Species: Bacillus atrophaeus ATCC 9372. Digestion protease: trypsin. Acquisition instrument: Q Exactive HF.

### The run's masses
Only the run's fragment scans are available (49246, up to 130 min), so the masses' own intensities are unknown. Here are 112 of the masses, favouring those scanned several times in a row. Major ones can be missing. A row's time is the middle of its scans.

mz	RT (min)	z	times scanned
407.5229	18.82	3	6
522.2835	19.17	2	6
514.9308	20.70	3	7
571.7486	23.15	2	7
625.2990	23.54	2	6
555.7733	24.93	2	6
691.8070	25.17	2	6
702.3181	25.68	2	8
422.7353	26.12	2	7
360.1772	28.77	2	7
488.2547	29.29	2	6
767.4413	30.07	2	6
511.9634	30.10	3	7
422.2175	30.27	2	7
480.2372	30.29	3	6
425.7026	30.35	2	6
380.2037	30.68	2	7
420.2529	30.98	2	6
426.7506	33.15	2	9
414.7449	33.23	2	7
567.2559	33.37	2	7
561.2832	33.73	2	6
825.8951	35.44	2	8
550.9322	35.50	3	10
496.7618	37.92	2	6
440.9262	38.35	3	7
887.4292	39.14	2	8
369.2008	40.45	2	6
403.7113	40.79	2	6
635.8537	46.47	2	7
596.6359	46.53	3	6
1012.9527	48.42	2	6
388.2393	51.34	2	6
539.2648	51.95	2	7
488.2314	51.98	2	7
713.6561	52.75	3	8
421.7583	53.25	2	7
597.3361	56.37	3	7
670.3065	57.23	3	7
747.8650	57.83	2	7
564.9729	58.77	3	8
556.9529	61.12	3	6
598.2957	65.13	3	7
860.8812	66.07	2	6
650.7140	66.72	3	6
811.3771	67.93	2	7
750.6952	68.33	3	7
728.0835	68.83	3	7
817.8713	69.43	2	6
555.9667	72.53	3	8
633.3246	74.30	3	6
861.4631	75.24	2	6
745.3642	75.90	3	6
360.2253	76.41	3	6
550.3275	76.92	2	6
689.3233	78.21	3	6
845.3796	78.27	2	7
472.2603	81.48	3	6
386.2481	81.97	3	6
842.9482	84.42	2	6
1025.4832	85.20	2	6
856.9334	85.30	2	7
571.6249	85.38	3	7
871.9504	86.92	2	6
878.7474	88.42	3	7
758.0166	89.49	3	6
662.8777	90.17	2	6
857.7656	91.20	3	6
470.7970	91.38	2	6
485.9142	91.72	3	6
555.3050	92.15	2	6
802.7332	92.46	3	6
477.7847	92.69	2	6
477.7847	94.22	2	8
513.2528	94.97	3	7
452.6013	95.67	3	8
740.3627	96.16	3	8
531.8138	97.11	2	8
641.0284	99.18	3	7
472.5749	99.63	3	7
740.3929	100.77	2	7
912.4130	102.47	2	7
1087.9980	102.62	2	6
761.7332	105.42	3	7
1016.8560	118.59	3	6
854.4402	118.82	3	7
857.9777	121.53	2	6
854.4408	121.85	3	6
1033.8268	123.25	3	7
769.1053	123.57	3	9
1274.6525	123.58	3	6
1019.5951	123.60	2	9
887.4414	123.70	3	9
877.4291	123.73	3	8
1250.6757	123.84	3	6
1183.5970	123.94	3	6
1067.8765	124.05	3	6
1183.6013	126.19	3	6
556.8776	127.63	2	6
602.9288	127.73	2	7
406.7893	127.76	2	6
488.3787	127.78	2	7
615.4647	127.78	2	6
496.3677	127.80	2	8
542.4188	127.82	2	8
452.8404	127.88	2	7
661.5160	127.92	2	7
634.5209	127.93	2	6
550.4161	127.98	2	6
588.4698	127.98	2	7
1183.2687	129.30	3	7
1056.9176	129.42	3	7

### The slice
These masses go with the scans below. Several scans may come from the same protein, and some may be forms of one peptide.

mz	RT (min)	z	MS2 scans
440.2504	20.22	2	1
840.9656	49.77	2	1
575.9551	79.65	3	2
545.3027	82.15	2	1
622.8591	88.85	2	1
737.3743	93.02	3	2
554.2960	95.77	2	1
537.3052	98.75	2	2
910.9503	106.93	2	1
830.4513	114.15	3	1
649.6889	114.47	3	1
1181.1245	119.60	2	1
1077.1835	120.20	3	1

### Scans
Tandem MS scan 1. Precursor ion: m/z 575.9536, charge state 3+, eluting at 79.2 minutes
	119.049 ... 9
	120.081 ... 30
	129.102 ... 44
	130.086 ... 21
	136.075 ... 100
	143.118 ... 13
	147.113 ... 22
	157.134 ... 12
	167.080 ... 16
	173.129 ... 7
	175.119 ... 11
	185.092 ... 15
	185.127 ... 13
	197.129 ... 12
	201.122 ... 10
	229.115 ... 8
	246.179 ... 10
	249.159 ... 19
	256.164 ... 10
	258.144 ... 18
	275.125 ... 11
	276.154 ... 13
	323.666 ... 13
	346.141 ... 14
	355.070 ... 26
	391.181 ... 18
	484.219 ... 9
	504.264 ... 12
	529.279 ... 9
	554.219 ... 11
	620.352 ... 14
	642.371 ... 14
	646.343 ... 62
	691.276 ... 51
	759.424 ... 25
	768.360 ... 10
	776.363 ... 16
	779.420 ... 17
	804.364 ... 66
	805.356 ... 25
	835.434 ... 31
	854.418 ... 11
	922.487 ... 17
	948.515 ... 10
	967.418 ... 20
Possible identities:
* HHSDVDIYIAALDEK (99%)
Fragment annotation: 129.102 [y(1)-H2O]; 130.086 [y(1)-NH3]; 136.075 [immonium Y]; 147.113 [y(1)]; 157.134 [int. IA-CO]; 185.127 [int. IA]; 256.164 [int. IAA]; 258.144 [y(2)-H2O]; 275.125 [b(2)]; 276.154 [y(2)]; 346.141 [b(6) 2+]; 391.181 [y(3)]; 484.219 [b(8) 2+]; 504.264 [y(4)]; 646.343 [y(6)]; 691.276 [b(6)]; 759.424 [y(7)]; 776.363 [a(7)]; 804.364 [b(7)]; 922.487 [y(8)]; 967.418 [b(8)]

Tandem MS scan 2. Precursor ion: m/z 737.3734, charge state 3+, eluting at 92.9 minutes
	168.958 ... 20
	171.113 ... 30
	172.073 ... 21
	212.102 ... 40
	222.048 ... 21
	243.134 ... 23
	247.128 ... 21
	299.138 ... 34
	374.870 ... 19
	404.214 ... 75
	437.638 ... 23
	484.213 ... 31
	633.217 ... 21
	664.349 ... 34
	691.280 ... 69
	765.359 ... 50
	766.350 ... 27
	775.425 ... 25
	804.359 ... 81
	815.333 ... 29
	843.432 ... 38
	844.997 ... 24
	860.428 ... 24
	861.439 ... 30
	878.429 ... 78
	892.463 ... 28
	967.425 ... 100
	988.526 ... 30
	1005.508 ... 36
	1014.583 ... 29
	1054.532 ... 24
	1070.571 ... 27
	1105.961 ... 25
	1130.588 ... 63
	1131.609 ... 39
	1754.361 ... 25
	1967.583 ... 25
Against scan 1, this peptide measures about 484.26 Da heavier. Shared peaks include that scan's b(6), b(7), b(8) and b(8) 2+. Shifted by that mass: scan 1's y(4) to 988.526 (y(8) here), y(6) to 1130.588 (y(10) here).
Possible identities:
* HHSDVDIYIAALDEKLNEK (90%)
Fragment annotation: 243.134 [y(4)-H2O 2+]; 247.128 [a(2)]; 484.213 [b(8) 2+]; 691.280 [b(6)]; 804.359 [b(7)]; 967.425 [b(8)]; 988.526 [y(8)]; 1130.588 [y(10)]

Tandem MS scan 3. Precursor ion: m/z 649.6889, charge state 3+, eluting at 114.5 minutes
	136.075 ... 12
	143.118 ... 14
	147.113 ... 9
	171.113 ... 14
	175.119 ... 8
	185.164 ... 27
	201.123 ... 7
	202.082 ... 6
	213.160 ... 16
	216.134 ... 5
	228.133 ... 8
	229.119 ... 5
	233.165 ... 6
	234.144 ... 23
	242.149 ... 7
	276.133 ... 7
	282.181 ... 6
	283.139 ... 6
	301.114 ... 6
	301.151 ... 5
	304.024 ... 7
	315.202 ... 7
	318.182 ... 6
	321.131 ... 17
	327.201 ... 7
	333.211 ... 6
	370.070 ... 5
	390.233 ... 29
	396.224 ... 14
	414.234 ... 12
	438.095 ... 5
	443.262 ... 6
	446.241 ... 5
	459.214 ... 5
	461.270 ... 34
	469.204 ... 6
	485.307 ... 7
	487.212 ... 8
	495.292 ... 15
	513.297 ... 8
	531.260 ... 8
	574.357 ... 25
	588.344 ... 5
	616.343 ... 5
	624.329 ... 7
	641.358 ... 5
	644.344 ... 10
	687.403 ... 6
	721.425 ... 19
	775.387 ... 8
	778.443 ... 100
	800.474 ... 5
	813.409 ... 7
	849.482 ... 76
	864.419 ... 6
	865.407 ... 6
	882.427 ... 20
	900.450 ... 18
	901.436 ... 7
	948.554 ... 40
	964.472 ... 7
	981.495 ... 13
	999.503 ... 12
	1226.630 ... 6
Possible identities:
* LVNSVGAGDSVVAGFLAGVSK (99%)
Fragment annotation: 143.118 [int. VA-CO]; 147.113 [y(1)]; 171.113 [int. VA]; 185.164 [a(2)]; 202.082 [int. NS]; 213.160 [b(2)]; 216.134 [y(2)-H2O]; 228.133 [int. VGA]; 234.144 [y(2)]; 242.149 [int. LAG]; 276.133 [int. AGF]; 283.139 [int. VNS-H2O]; 301.114 [int. GAGD]; 301.151 [int. VNS]; 315.202 [y(3)-H2O]; 318.182 [int. GFL]; 327.201 [b(3)]; 333.211 [y(3)]; 390.233 [y(4)]; 396.224 [b(4)-H2O]; 414.234 [b(4)]; 443.262 [y(5)-H2O]; 461.270 [y(5)]; 485.307 [a(5)]; 495.292 [b(5)-H2O]; 513.297 [b(5)]; 574.357 [y(6)]; 616.343 [y(13)-H2O 2+]; 624.329 [b(7)-NH3]; 641.358 [b(7)]; 721.425 [y(7)]; 778.443 [y(8)]; 813.409 [b(9)]; 849.482 [y(9)]; 882.427 [b(10)-H2O]; 900.450 [b(10)]; 948.554 [y(10)]; 981.495 [b(11)-H2O]; 999.503 [b(11)]; 1226.630 [b(14)]

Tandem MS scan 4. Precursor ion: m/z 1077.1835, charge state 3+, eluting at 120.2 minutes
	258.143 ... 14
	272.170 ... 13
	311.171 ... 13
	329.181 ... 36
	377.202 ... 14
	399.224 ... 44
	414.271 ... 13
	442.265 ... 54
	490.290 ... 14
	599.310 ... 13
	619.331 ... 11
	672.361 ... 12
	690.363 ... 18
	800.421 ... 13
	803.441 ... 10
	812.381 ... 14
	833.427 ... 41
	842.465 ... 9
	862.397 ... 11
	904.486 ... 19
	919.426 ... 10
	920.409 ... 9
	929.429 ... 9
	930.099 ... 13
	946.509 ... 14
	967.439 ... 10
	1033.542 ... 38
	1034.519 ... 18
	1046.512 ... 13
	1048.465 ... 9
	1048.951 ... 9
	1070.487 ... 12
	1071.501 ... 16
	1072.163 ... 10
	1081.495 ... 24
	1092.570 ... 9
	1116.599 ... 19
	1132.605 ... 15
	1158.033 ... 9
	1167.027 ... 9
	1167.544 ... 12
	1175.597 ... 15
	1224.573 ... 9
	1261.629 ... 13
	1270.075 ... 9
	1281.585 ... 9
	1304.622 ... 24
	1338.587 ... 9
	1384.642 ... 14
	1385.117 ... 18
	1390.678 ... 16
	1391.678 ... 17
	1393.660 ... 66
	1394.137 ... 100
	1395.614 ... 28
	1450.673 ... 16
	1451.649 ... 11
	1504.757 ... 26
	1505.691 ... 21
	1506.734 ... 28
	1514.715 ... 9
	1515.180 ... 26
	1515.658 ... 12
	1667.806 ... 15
Possible identities: not identified

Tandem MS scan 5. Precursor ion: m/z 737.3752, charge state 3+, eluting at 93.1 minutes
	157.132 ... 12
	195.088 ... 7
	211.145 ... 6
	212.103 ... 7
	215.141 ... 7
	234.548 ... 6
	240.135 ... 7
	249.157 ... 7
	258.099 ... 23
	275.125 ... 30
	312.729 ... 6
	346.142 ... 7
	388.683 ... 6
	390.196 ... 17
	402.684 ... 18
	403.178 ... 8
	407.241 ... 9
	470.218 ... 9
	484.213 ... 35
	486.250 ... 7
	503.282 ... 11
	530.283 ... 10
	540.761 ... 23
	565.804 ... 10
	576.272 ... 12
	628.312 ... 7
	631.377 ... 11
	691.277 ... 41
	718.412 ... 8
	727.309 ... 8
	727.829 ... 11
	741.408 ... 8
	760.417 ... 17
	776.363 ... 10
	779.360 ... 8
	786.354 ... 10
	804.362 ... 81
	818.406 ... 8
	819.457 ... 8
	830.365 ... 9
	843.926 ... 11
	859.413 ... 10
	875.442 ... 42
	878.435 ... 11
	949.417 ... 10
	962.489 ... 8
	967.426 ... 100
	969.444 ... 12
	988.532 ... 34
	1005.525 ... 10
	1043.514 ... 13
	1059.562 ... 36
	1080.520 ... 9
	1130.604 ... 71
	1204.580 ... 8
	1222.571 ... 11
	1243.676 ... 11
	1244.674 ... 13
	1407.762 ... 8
The same precursor as scan 2 and at about the same time. The peaks in common include that scan's b(6), b(7), b(8), b(8) 2+, y(8) and y(10).
Possible identities:
* HHSDVDIYIAALDEKLNEK (99%)
Fragment annotation: 275.125 [b(2)]; 346.142 [b(6) 2+]; 390.196 [y(3)]; 402.684 [b(7) 2+]; 484.213 [b(8) 2+]; 486.250 [y(4)-NH3]; 503.282 [y(4)]; 530.283 [y(9) 2+]; 540.761 [b(9) 2+]; 565.804 [y(10) 2+]; 576.272 [b(10) 2+]; 631.377 [y(5)]; 691.277 [b(6)]; 760.417 [y(6)]; 776.363 [a(7)]; 786.354 [b(7)-H2O]; 804.362 [b(7)]; 875.442 [y(7)]; 949.417 [b(8)-H2O]; 967.426 [b(8)]; 988.532 [y(8)]; 1059.562 [y(9)]; 1080.520 [b(9)]; 1130.604 [y(10)]; 1204.580 [b(11)-H2O]; 1222.571 [b(11)]; 1243.676 [y(11)]; 1244.674 [y(11) 13C]

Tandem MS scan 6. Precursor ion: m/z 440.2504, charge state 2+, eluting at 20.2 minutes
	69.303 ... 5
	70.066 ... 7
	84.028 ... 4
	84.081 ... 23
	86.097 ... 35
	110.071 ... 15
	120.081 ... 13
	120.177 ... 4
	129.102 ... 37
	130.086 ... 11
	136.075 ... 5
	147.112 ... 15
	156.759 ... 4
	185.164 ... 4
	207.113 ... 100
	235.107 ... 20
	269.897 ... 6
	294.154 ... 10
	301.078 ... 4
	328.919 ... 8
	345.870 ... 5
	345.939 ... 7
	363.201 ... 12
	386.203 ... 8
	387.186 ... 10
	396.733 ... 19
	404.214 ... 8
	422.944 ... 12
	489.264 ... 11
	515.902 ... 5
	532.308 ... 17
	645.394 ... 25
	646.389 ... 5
Possible identities:
* SFLKQEK (99%)
Fragment annotation: 84.081 [immonium K-NH3]; 86.097 [immonium L/I]; 120.081 [immonium F]; 129.102 [y(1)-H2O]; 130.086 [y(1)-NH3]; 147.112 [y(1)]; 207.113 [a(2)]; 235.107 [b(2)]; 386.203 [y(3)-H2O]; 387.186 [y(3)-NH3]; 396.733 [y(6) 2+]; 404.214 [y(3)]; 532.308 [y(4)]; 645.394 [y(5)]

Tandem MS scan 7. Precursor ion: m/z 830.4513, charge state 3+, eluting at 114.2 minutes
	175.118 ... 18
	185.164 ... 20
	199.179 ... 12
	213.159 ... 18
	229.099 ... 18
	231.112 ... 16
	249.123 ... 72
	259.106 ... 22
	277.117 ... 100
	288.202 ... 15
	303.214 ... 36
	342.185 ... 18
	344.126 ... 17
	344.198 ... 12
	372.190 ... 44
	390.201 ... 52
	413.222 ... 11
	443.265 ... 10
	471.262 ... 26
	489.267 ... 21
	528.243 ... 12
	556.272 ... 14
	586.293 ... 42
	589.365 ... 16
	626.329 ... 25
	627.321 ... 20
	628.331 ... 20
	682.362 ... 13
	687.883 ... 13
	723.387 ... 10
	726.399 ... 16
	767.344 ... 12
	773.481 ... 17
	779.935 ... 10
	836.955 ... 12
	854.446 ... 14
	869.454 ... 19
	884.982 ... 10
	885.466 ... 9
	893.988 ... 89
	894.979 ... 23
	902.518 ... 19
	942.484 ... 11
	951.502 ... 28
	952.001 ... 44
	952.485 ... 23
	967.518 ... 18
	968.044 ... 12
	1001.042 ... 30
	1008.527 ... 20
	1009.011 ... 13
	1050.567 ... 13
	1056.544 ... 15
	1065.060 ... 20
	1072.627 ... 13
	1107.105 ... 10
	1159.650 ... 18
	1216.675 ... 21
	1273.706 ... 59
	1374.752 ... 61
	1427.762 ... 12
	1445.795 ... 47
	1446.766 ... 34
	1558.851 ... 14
Possible identities:
* EFIVVDPMLATGGSAVEAINSLKK (99%)
Fragment annotation: 185.164 [int. IV-CO]; 213.159 [int. IV]; 229.099 [int. PM]; 249.123 [a(2)]; 259.106 [b(2)-H2O]; 277.117 [b(2)]; 342.185 [int. PML]; 344.126 [int. DPM]; 372.190 [b(3)-H2O]; 390.201 [b(3)]; 413.222 [int. PMLA]; 471.262 [b(4)-H2O]; 489.267 [b(4)]; 589.365 [y(5)]; 687.883 [y(14) 2+]; 723.387 [y(15) 2+]; 773.481 [y(7)]; 779.935 [y(16) 2+]; 836.955 [y(17)-NH3 2+]; 884.982 [y(18)-H2O 2+]; 885.466 [y(18)-NH3 2+]; 893.988 [y(18) 2+]; 902.518 [y(8)]; 942.484 [y(19)-H2O 2+]; 951.502 [y(19) 2+]; 952.001 [y(19) 2+ 13C]; 1001.042 [y(20) 2+]; 1050.567 [y(21) 2+]; 1072.627 [y(10)]; 1107.105 [y(22) 2+]; 1159.650 [y(11)]; 1216.675 [y(12)]; 1273.706 [y(13)]; 1374.752 [y(14)]; 1427.762 [y(15)-H2O]; 1445.795 [y(15)]; 1558.851 [y(16)]

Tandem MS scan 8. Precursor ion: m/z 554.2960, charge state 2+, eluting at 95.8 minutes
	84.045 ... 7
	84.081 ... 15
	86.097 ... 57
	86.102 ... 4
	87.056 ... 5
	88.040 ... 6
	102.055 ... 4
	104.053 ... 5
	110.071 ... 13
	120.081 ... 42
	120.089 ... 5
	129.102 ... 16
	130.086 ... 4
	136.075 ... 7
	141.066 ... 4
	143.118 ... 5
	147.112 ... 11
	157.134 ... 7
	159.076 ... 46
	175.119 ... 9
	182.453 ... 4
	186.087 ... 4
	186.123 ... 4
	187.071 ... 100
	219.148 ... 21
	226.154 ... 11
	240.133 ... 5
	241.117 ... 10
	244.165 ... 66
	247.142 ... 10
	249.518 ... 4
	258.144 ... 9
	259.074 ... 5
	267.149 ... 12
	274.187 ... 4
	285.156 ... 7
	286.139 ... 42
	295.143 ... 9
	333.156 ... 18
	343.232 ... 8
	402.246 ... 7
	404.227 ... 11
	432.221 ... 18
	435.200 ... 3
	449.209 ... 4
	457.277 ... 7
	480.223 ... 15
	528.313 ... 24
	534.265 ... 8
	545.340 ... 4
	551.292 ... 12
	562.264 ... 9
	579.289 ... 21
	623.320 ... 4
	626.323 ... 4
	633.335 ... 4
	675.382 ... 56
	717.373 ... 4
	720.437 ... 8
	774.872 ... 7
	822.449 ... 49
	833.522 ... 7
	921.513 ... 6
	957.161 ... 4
Possible identities:
* DAVFFANVPK (99%)
Fragment annotation: 84.081 [immonium K-NH3]; 87.056 [immonium N]; 88.040 [a(1)]; 120.081 [immonium F]; 129.102 [y(1)-H2O]; 130.086 [y(1)-NH3]; 147.112 [y(1)]; 159.076 [a(2)]; 186.087 [int. AN]; 187.071 [b(2)]; 219.148 [int. VF-CO]; 226.154 [y(2)-H2O]; 244.165 [y(2)]; 247.142 [int. VF]; 258.144 [a(3)]; 267.149 [int. FF-CO]; 285.156 [int. ANV]; 286.139 [b(3)]; 295.143 [int. FF]; 333.156 [int. FAN]; 343.232 [y(3)]; 432.221 [int. FANV]; 457.277 [y(4)]; 480.223 [int. FFAN]; 528.313 [y(5)]; 562.264 [b(5)-H2O]; 675.382 [y(6)]; 822.449 [y(7)]; 921.513 [y(8)]

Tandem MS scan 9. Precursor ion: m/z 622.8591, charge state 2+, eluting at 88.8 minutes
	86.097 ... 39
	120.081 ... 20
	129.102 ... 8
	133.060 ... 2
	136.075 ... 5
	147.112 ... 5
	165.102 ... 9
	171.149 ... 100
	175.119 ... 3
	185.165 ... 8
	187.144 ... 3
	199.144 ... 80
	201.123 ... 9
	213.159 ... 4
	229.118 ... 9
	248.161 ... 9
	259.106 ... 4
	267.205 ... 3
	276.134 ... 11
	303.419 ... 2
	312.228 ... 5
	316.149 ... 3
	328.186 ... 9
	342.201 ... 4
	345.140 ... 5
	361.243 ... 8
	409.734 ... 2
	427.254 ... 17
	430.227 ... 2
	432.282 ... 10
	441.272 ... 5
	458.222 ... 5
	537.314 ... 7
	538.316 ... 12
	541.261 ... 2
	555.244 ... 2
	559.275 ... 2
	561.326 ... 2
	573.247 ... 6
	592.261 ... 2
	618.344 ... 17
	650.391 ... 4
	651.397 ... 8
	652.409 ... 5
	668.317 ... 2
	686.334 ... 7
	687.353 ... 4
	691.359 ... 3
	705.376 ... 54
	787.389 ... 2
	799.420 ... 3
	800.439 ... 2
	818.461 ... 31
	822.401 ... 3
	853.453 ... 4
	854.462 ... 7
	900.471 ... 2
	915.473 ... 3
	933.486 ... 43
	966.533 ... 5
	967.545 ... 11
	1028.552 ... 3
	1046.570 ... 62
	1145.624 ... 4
Possible identities:
* VVLDISGEALTK (99%)
Fragment annotation: 86.097 [immonium L/I]; 129.102 [y(1)-H2O]; 147.112 [y(1)]; 171.149 [a(2)]; 185.165 [int. VL-CO]; 199.144 [b(2)]; 201.123 [int. IS]; 213.159 [int. VL]; 229.118 [int. LD]; 248.161 [y(2)]; 312.228 [b(3)]; 316.149 [int. DIS]; 328.186 [int. VLD]; 342.201 [int. LDI]; 345.140 [int. SGEA]; 361.243 [y(3)]; 409.734 [y(8) 2+]; 427.254 [b(4)]; 432.282 [y(4)]; 441.272 [int. VLDI]; 561.326 [y(5)]; 618.344 [y(6)]; 705.376 [y(7)]; 818.461 [y(8)]; 915.473 [y(9)-H2O]; 933.486 [y(9)]; 1028.552 [y(10)-H2O]; 1046.570 [y(10)]

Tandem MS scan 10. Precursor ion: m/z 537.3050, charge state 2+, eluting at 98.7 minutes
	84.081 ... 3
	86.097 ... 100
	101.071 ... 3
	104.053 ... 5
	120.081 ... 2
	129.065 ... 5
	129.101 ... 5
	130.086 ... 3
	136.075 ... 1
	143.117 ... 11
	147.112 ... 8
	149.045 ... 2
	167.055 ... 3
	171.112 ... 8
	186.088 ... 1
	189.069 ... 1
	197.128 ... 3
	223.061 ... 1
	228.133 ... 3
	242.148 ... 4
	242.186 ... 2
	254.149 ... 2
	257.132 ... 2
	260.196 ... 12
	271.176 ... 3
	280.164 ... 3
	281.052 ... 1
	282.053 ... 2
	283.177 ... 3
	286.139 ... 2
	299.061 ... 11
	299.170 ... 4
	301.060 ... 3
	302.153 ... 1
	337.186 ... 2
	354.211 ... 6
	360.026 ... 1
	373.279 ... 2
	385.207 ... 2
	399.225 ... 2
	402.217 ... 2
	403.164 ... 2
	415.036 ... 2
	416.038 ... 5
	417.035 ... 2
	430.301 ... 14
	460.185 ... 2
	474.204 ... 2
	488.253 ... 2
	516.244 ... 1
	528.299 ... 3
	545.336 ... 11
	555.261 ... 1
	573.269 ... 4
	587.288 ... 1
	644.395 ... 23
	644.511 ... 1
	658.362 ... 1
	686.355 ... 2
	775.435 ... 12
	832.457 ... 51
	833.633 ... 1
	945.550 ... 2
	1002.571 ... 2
Possible identities:
* AGLGMVDGILK (99%)
Fragment annotation: 84.081 [immonium K-NH3]; 86.097 [immonium L/I]; 101.071 [a(2)]; 104.053 [immonium M]; 129.065 [b(2)]; 129.101 [y(1)-H2O]; 130.086 [y(1)-NH3]; 143.117 [int. GL-CO]; 147.112 [y(1)]; 171.112 [int. GL]; 189.069 [int. GM]; 228.133 [int. GLG]; 242.148 [b(3)]; 242.186 [y(2)-H2O]; 260.196 [y(2)]; 271.176 [a(4)]; 286.139 [int. DGI]; 299.170 [b(4)]; 302.153 [int. LGM]; 373.279 [y(3)]; 385.207 [int. VDGI]; 399.225 [int. DGIL]; 403.164 [int. GMVD]; 430.301 [y(4)]; 528.299 [precursor-H2O 2+]; 644.395 [y(6)]; 775.435 [y(7)]; 832.457 [y(8)]

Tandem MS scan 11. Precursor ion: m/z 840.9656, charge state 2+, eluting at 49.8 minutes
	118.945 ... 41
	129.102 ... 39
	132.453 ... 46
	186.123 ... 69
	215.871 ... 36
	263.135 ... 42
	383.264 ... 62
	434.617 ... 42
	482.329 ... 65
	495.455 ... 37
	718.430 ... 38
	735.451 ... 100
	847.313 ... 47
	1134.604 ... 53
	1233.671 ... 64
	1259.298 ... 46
Possible identities:
* GKVYVFDHPLIQHK (90%)
Fragment annotation: 129.102 [y(1)-H2O]; 186.123 [b(2)]; 718.430 [y(6)-NH3]; 735.451 [y(6)]; 1134.604 [y(9)]; 1233.671 [y(10)]

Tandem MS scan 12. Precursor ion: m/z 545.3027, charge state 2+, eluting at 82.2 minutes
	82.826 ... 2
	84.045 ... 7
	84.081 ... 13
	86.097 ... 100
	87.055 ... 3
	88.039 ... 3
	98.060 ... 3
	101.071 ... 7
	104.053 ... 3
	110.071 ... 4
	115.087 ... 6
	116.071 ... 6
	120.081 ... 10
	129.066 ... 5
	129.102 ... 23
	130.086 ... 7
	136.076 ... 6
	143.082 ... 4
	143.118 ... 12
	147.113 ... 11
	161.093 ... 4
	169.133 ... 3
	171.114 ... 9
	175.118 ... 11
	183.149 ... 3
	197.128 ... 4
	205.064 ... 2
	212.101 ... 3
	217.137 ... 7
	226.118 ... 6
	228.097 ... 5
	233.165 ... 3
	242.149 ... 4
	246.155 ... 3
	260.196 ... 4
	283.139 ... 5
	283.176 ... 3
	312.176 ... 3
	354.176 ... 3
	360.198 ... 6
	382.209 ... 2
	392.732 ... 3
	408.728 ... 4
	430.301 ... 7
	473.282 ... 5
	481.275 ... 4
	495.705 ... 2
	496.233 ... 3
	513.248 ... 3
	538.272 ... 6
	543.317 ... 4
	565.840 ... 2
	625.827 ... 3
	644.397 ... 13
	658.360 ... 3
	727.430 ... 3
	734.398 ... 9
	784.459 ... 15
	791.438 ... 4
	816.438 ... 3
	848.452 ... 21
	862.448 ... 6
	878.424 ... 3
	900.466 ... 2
Relative to scan 10, this peptide measures about 16.00 Da heavier. Shared peaks include that scan's b(2), b(3), y(1), y(2), y(4) and y(6). Shifted by that mass: scan 10's y(7) to 791.438, y(8) to 848.452.
Possible identities:
* AGLGM(+15.99)VDGILK (99%)
Fragment annotation: 84.081 [immonium K-NH3]; 86.097 [immonium L/I]; 88.039 [immonium D]; 101.071 [a(2)]; 104.053 [immonium M]; 129.066 [b(2)]; 129.102 [y(1)-H2O]; 130.086 [y(1)-NH3]; 143.118 [int. GL-CO]; 147.113 [y(1)]; 171.114 [int. GL]; 205.064 [int. GM(+15.99)]; 242.149 [b(3)]; 260.196 [y(2)]; 382.209 [b(5)-CH4SO]; 430.301 [y(4)]; 481.275 [y(9) 2+]; 644.397 [y(6)]; 727.430 [y(7)-CH4SO]; 784.459 [y(8)-CH4SO]; 791.438 [y(7)]; 848.452 [y(8)]
Apparently also in the isolation window: MKVFLIGANGQIGQR (3+, m/z 544.64): 175.118 [y(1)]; 360.198 [y(3)]; 473.282 [y(4)]; 658.360 [y(6)]; 900.466 [y(9)]

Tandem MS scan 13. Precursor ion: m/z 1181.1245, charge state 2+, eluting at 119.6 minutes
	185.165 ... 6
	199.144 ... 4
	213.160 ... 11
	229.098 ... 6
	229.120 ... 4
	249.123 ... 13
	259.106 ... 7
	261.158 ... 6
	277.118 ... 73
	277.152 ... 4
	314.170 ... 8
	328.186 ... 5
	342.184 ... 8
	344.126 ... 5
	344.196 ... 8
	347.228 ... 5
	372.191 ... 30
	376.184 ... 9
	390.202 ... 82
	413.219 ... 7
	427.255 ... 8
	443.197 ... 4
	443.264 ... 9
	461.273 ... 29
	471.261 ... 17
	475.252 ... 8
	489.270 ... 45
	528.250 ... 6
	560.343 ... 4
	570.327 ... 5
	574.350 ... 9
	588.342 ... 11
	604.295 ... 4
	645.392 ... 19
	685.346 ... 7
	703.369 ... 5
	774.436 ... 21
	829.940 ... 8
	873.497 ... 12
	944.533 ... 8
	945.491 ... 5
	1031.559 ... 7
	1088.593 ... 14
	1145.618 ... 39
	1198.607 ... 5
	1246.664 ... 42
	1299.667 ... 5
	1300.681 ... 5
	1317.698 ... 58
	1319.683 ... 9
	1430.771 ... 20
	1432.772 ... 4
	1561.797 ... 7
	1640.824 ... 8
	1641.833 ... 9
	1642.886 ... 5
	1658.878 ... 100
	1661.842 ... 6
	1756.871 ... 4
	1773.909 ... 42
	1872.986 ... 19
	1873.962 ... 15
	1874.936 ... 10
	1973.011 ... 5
Compared with scan 7, this peptide measures about 128.10 Da lighter. Shared peaks include that scan's b(2), b(3) and b(4). Moved by the same mass: that scan's y(5) to 461.273 (y(4) here), y(7) to 645.392 (y(6) here), y(8) to 774.436 (y(7) here), y(10) to 944.533 (y(9) here), y(11) to 1031.559 (y(10) here).
Possible identities:
* EFIVVDPMLATGGSAVEAINSLK (99%)
Fragment annotation: 185.165 [int. IV-CO]; 199.144 [int. VV]; 213.160 [int. IV]; 229.098 [int. PM]; 229.120 [int. VE]; 249.123 [a(2)]; 259.106 [b(2)-H2O]; 261.158 [int. FI]; 277.118 [b(2)]; 314.170 [int. VVD]; 342.184 [int. PML]; 344.126 [int. DPM]; 347.228 [y(3)]; 372.191 [b(3)-H2O]; 390.202 [b(3)]; 413.219 [int. PMLA]; 427.255 [int. IVVD]; 443.197 [int. VDPM]; 443.264 [y(4)-H2O]; 461.273 [y(4)]; 471.261 [b(4)-H2O]; 489.270 [b(4)]; 560.343 [a(5)]; 570.327 [b(5)-H2O]; 574.350 [y(5)]; 588.342 [b(5)]; 645.392 [y(6)]; 685.346 [b(6)-H2O]; 703.369 [b(6)]; 774.436 [y(7)]; 829.940 [y(17) 2+]; 873.497 [y(8)]; 944.533 [y(9)]; 1031.559 [y(10)]; 1088.593 [y(11)]; 1145.618 [y(12)]; 1198.607 [b(11)-H2O]; 1246.664 [y(13)]; 1300.681 [y(14)-NH3]; 1317.698 [y(14)]; 1430.771 [y(15)]; 1641.833 [y(17)-NH3]; 1658.878 [y(17)]; 1756.871 [y(18)-NH3]; 1773.909 [y(18)]; 1872.986 [y(19)]

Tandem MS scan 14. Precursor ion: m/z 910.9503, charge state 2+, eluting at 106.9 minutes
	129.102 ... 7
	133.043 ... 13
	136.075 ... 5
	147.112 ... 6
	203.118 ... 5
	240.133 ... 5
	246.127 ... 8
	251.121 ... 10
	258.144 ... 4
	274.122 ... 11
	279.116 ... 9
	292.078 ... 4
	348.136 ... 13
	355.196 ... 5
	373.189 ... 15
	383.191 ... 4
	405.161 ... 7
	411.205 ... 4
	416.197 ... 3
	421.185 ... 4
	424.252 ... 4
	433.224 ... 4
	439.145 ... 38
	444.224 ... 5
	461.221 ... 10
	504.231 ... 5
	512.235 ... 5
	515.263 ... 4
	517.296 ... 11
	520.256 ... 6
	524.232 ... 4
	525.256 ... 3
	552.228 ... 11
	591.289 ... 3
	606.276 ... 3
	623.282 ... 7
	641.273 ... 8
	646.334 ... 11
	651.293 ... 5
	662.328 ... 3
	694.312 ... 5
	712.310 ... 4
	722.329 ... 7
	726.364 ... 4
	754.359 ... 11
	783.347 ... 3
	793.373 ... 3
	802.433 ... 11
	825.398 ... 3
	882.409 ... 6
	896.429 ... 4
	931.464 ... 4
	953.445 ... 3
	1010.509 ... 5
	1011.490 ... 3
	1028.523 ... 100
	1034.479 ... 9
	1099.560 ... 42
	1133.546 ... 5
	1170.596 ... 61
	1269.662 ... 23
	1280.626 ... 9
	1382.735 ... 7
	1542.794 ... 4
Possible identities:
* FMC(+57.02)LVAAPEGVEELQK (99%)
Fragment annotation: 129.102 [y(1)-H2O]; 133.043 [immonium C(cam)]; 147.112 [y(1)]; 240.133 [int. AAP]; 246.127 [int. C(+57.02)L-CO]; 251.121 [a(2)]; 258.144 [y(2)-NH3]; 274.122 [int. C(+57.02)L]; 279.116 [b(2)]; 292.078 [int. MC(+57.02)]; 373.189 [int. C(+57.02)LV]; 383.191 [int. PEGV]; 405.161 [int. MC(+57.02)L]; 439.145 [b(3)]; 444.224 [int. C(+57.02)LVA]; 504.231 [int. MC(+57.02)LV]; 512.235 [int. PEGVE]; 517.296 [y(4)]; 524.232 [a(4)]; 552.228 [b(4)]; 641.273 [int. PEGVEE]; 646.334 [y(5)]; 651.293 [b(5)]; 722.329 [b(6)]; 793.373 [b(7)]; 802.433 [y(7)]; 931.464 [y(8)]; 1010.509 [y(9)-H2O]; 1011.490 [y(9)-NH3]; 1028.523 [y(9)]; 1099.560 [y(10)]; 1170.596 [y(11)]; 1269.662 [y(12)]; 1382.735 [y(13)]; 1542.794 [y(14)]

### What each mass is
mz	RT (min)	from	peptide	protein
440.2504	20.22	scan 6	SFLKQEK	1-phosphofructokinase (A0ABM5LVM1)
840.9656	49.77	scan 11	GKVYVFDHPLIQHK	upp
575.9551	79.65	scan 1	HHSDVDIYIAALDEK	upp
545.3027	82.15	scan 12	AGLGM(+15.99)VDGILK	upp
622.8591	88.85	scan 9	VVLDISGEALTK	1-phosphofructokinase (A0ABM5LVM1)
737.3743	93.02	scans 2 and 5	HHSDVDIYIAALDEKLNEK	upp
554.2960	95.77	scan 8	DAVFFANVPK	1-phosphofructokinase (A0ABM5LVM1)
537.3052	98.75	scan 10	AGLGMVDGILK	upp
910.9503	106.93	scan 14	FMC(+57.02)LVAAPEGVEELQK	upp
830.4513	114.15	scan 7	EFIVVDPMLATGGSAVEAINSLKK	upp
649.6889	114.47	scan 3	LVNSVGAGDSVVAGFLAGVSK	1-phosphofructokinase (A0ABM5LVM1)
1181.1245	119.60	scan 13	EFIVVDPMLATGGSAVEAINSLK	upp
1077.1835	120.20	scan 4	unknown	-

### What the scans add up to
- Scans 1, 2, 5, 7, 10, 11, 12, 13 and 14: 7 peptides of Uracil phosphoribosyltransferase (upp, A0ABM5M1W8). These scans cover residues 2-15, 80-90, 126-149 and 157-191 of its 209 residues.
- Scans 3, 6, 8 and 9: 4 peptides of 1-phosphofructokinase (BATR1942_04960, A0ABM5LVM1). These scans cover residues 69-75, 158-169, 229-238 and 241-261 of its 303 residues.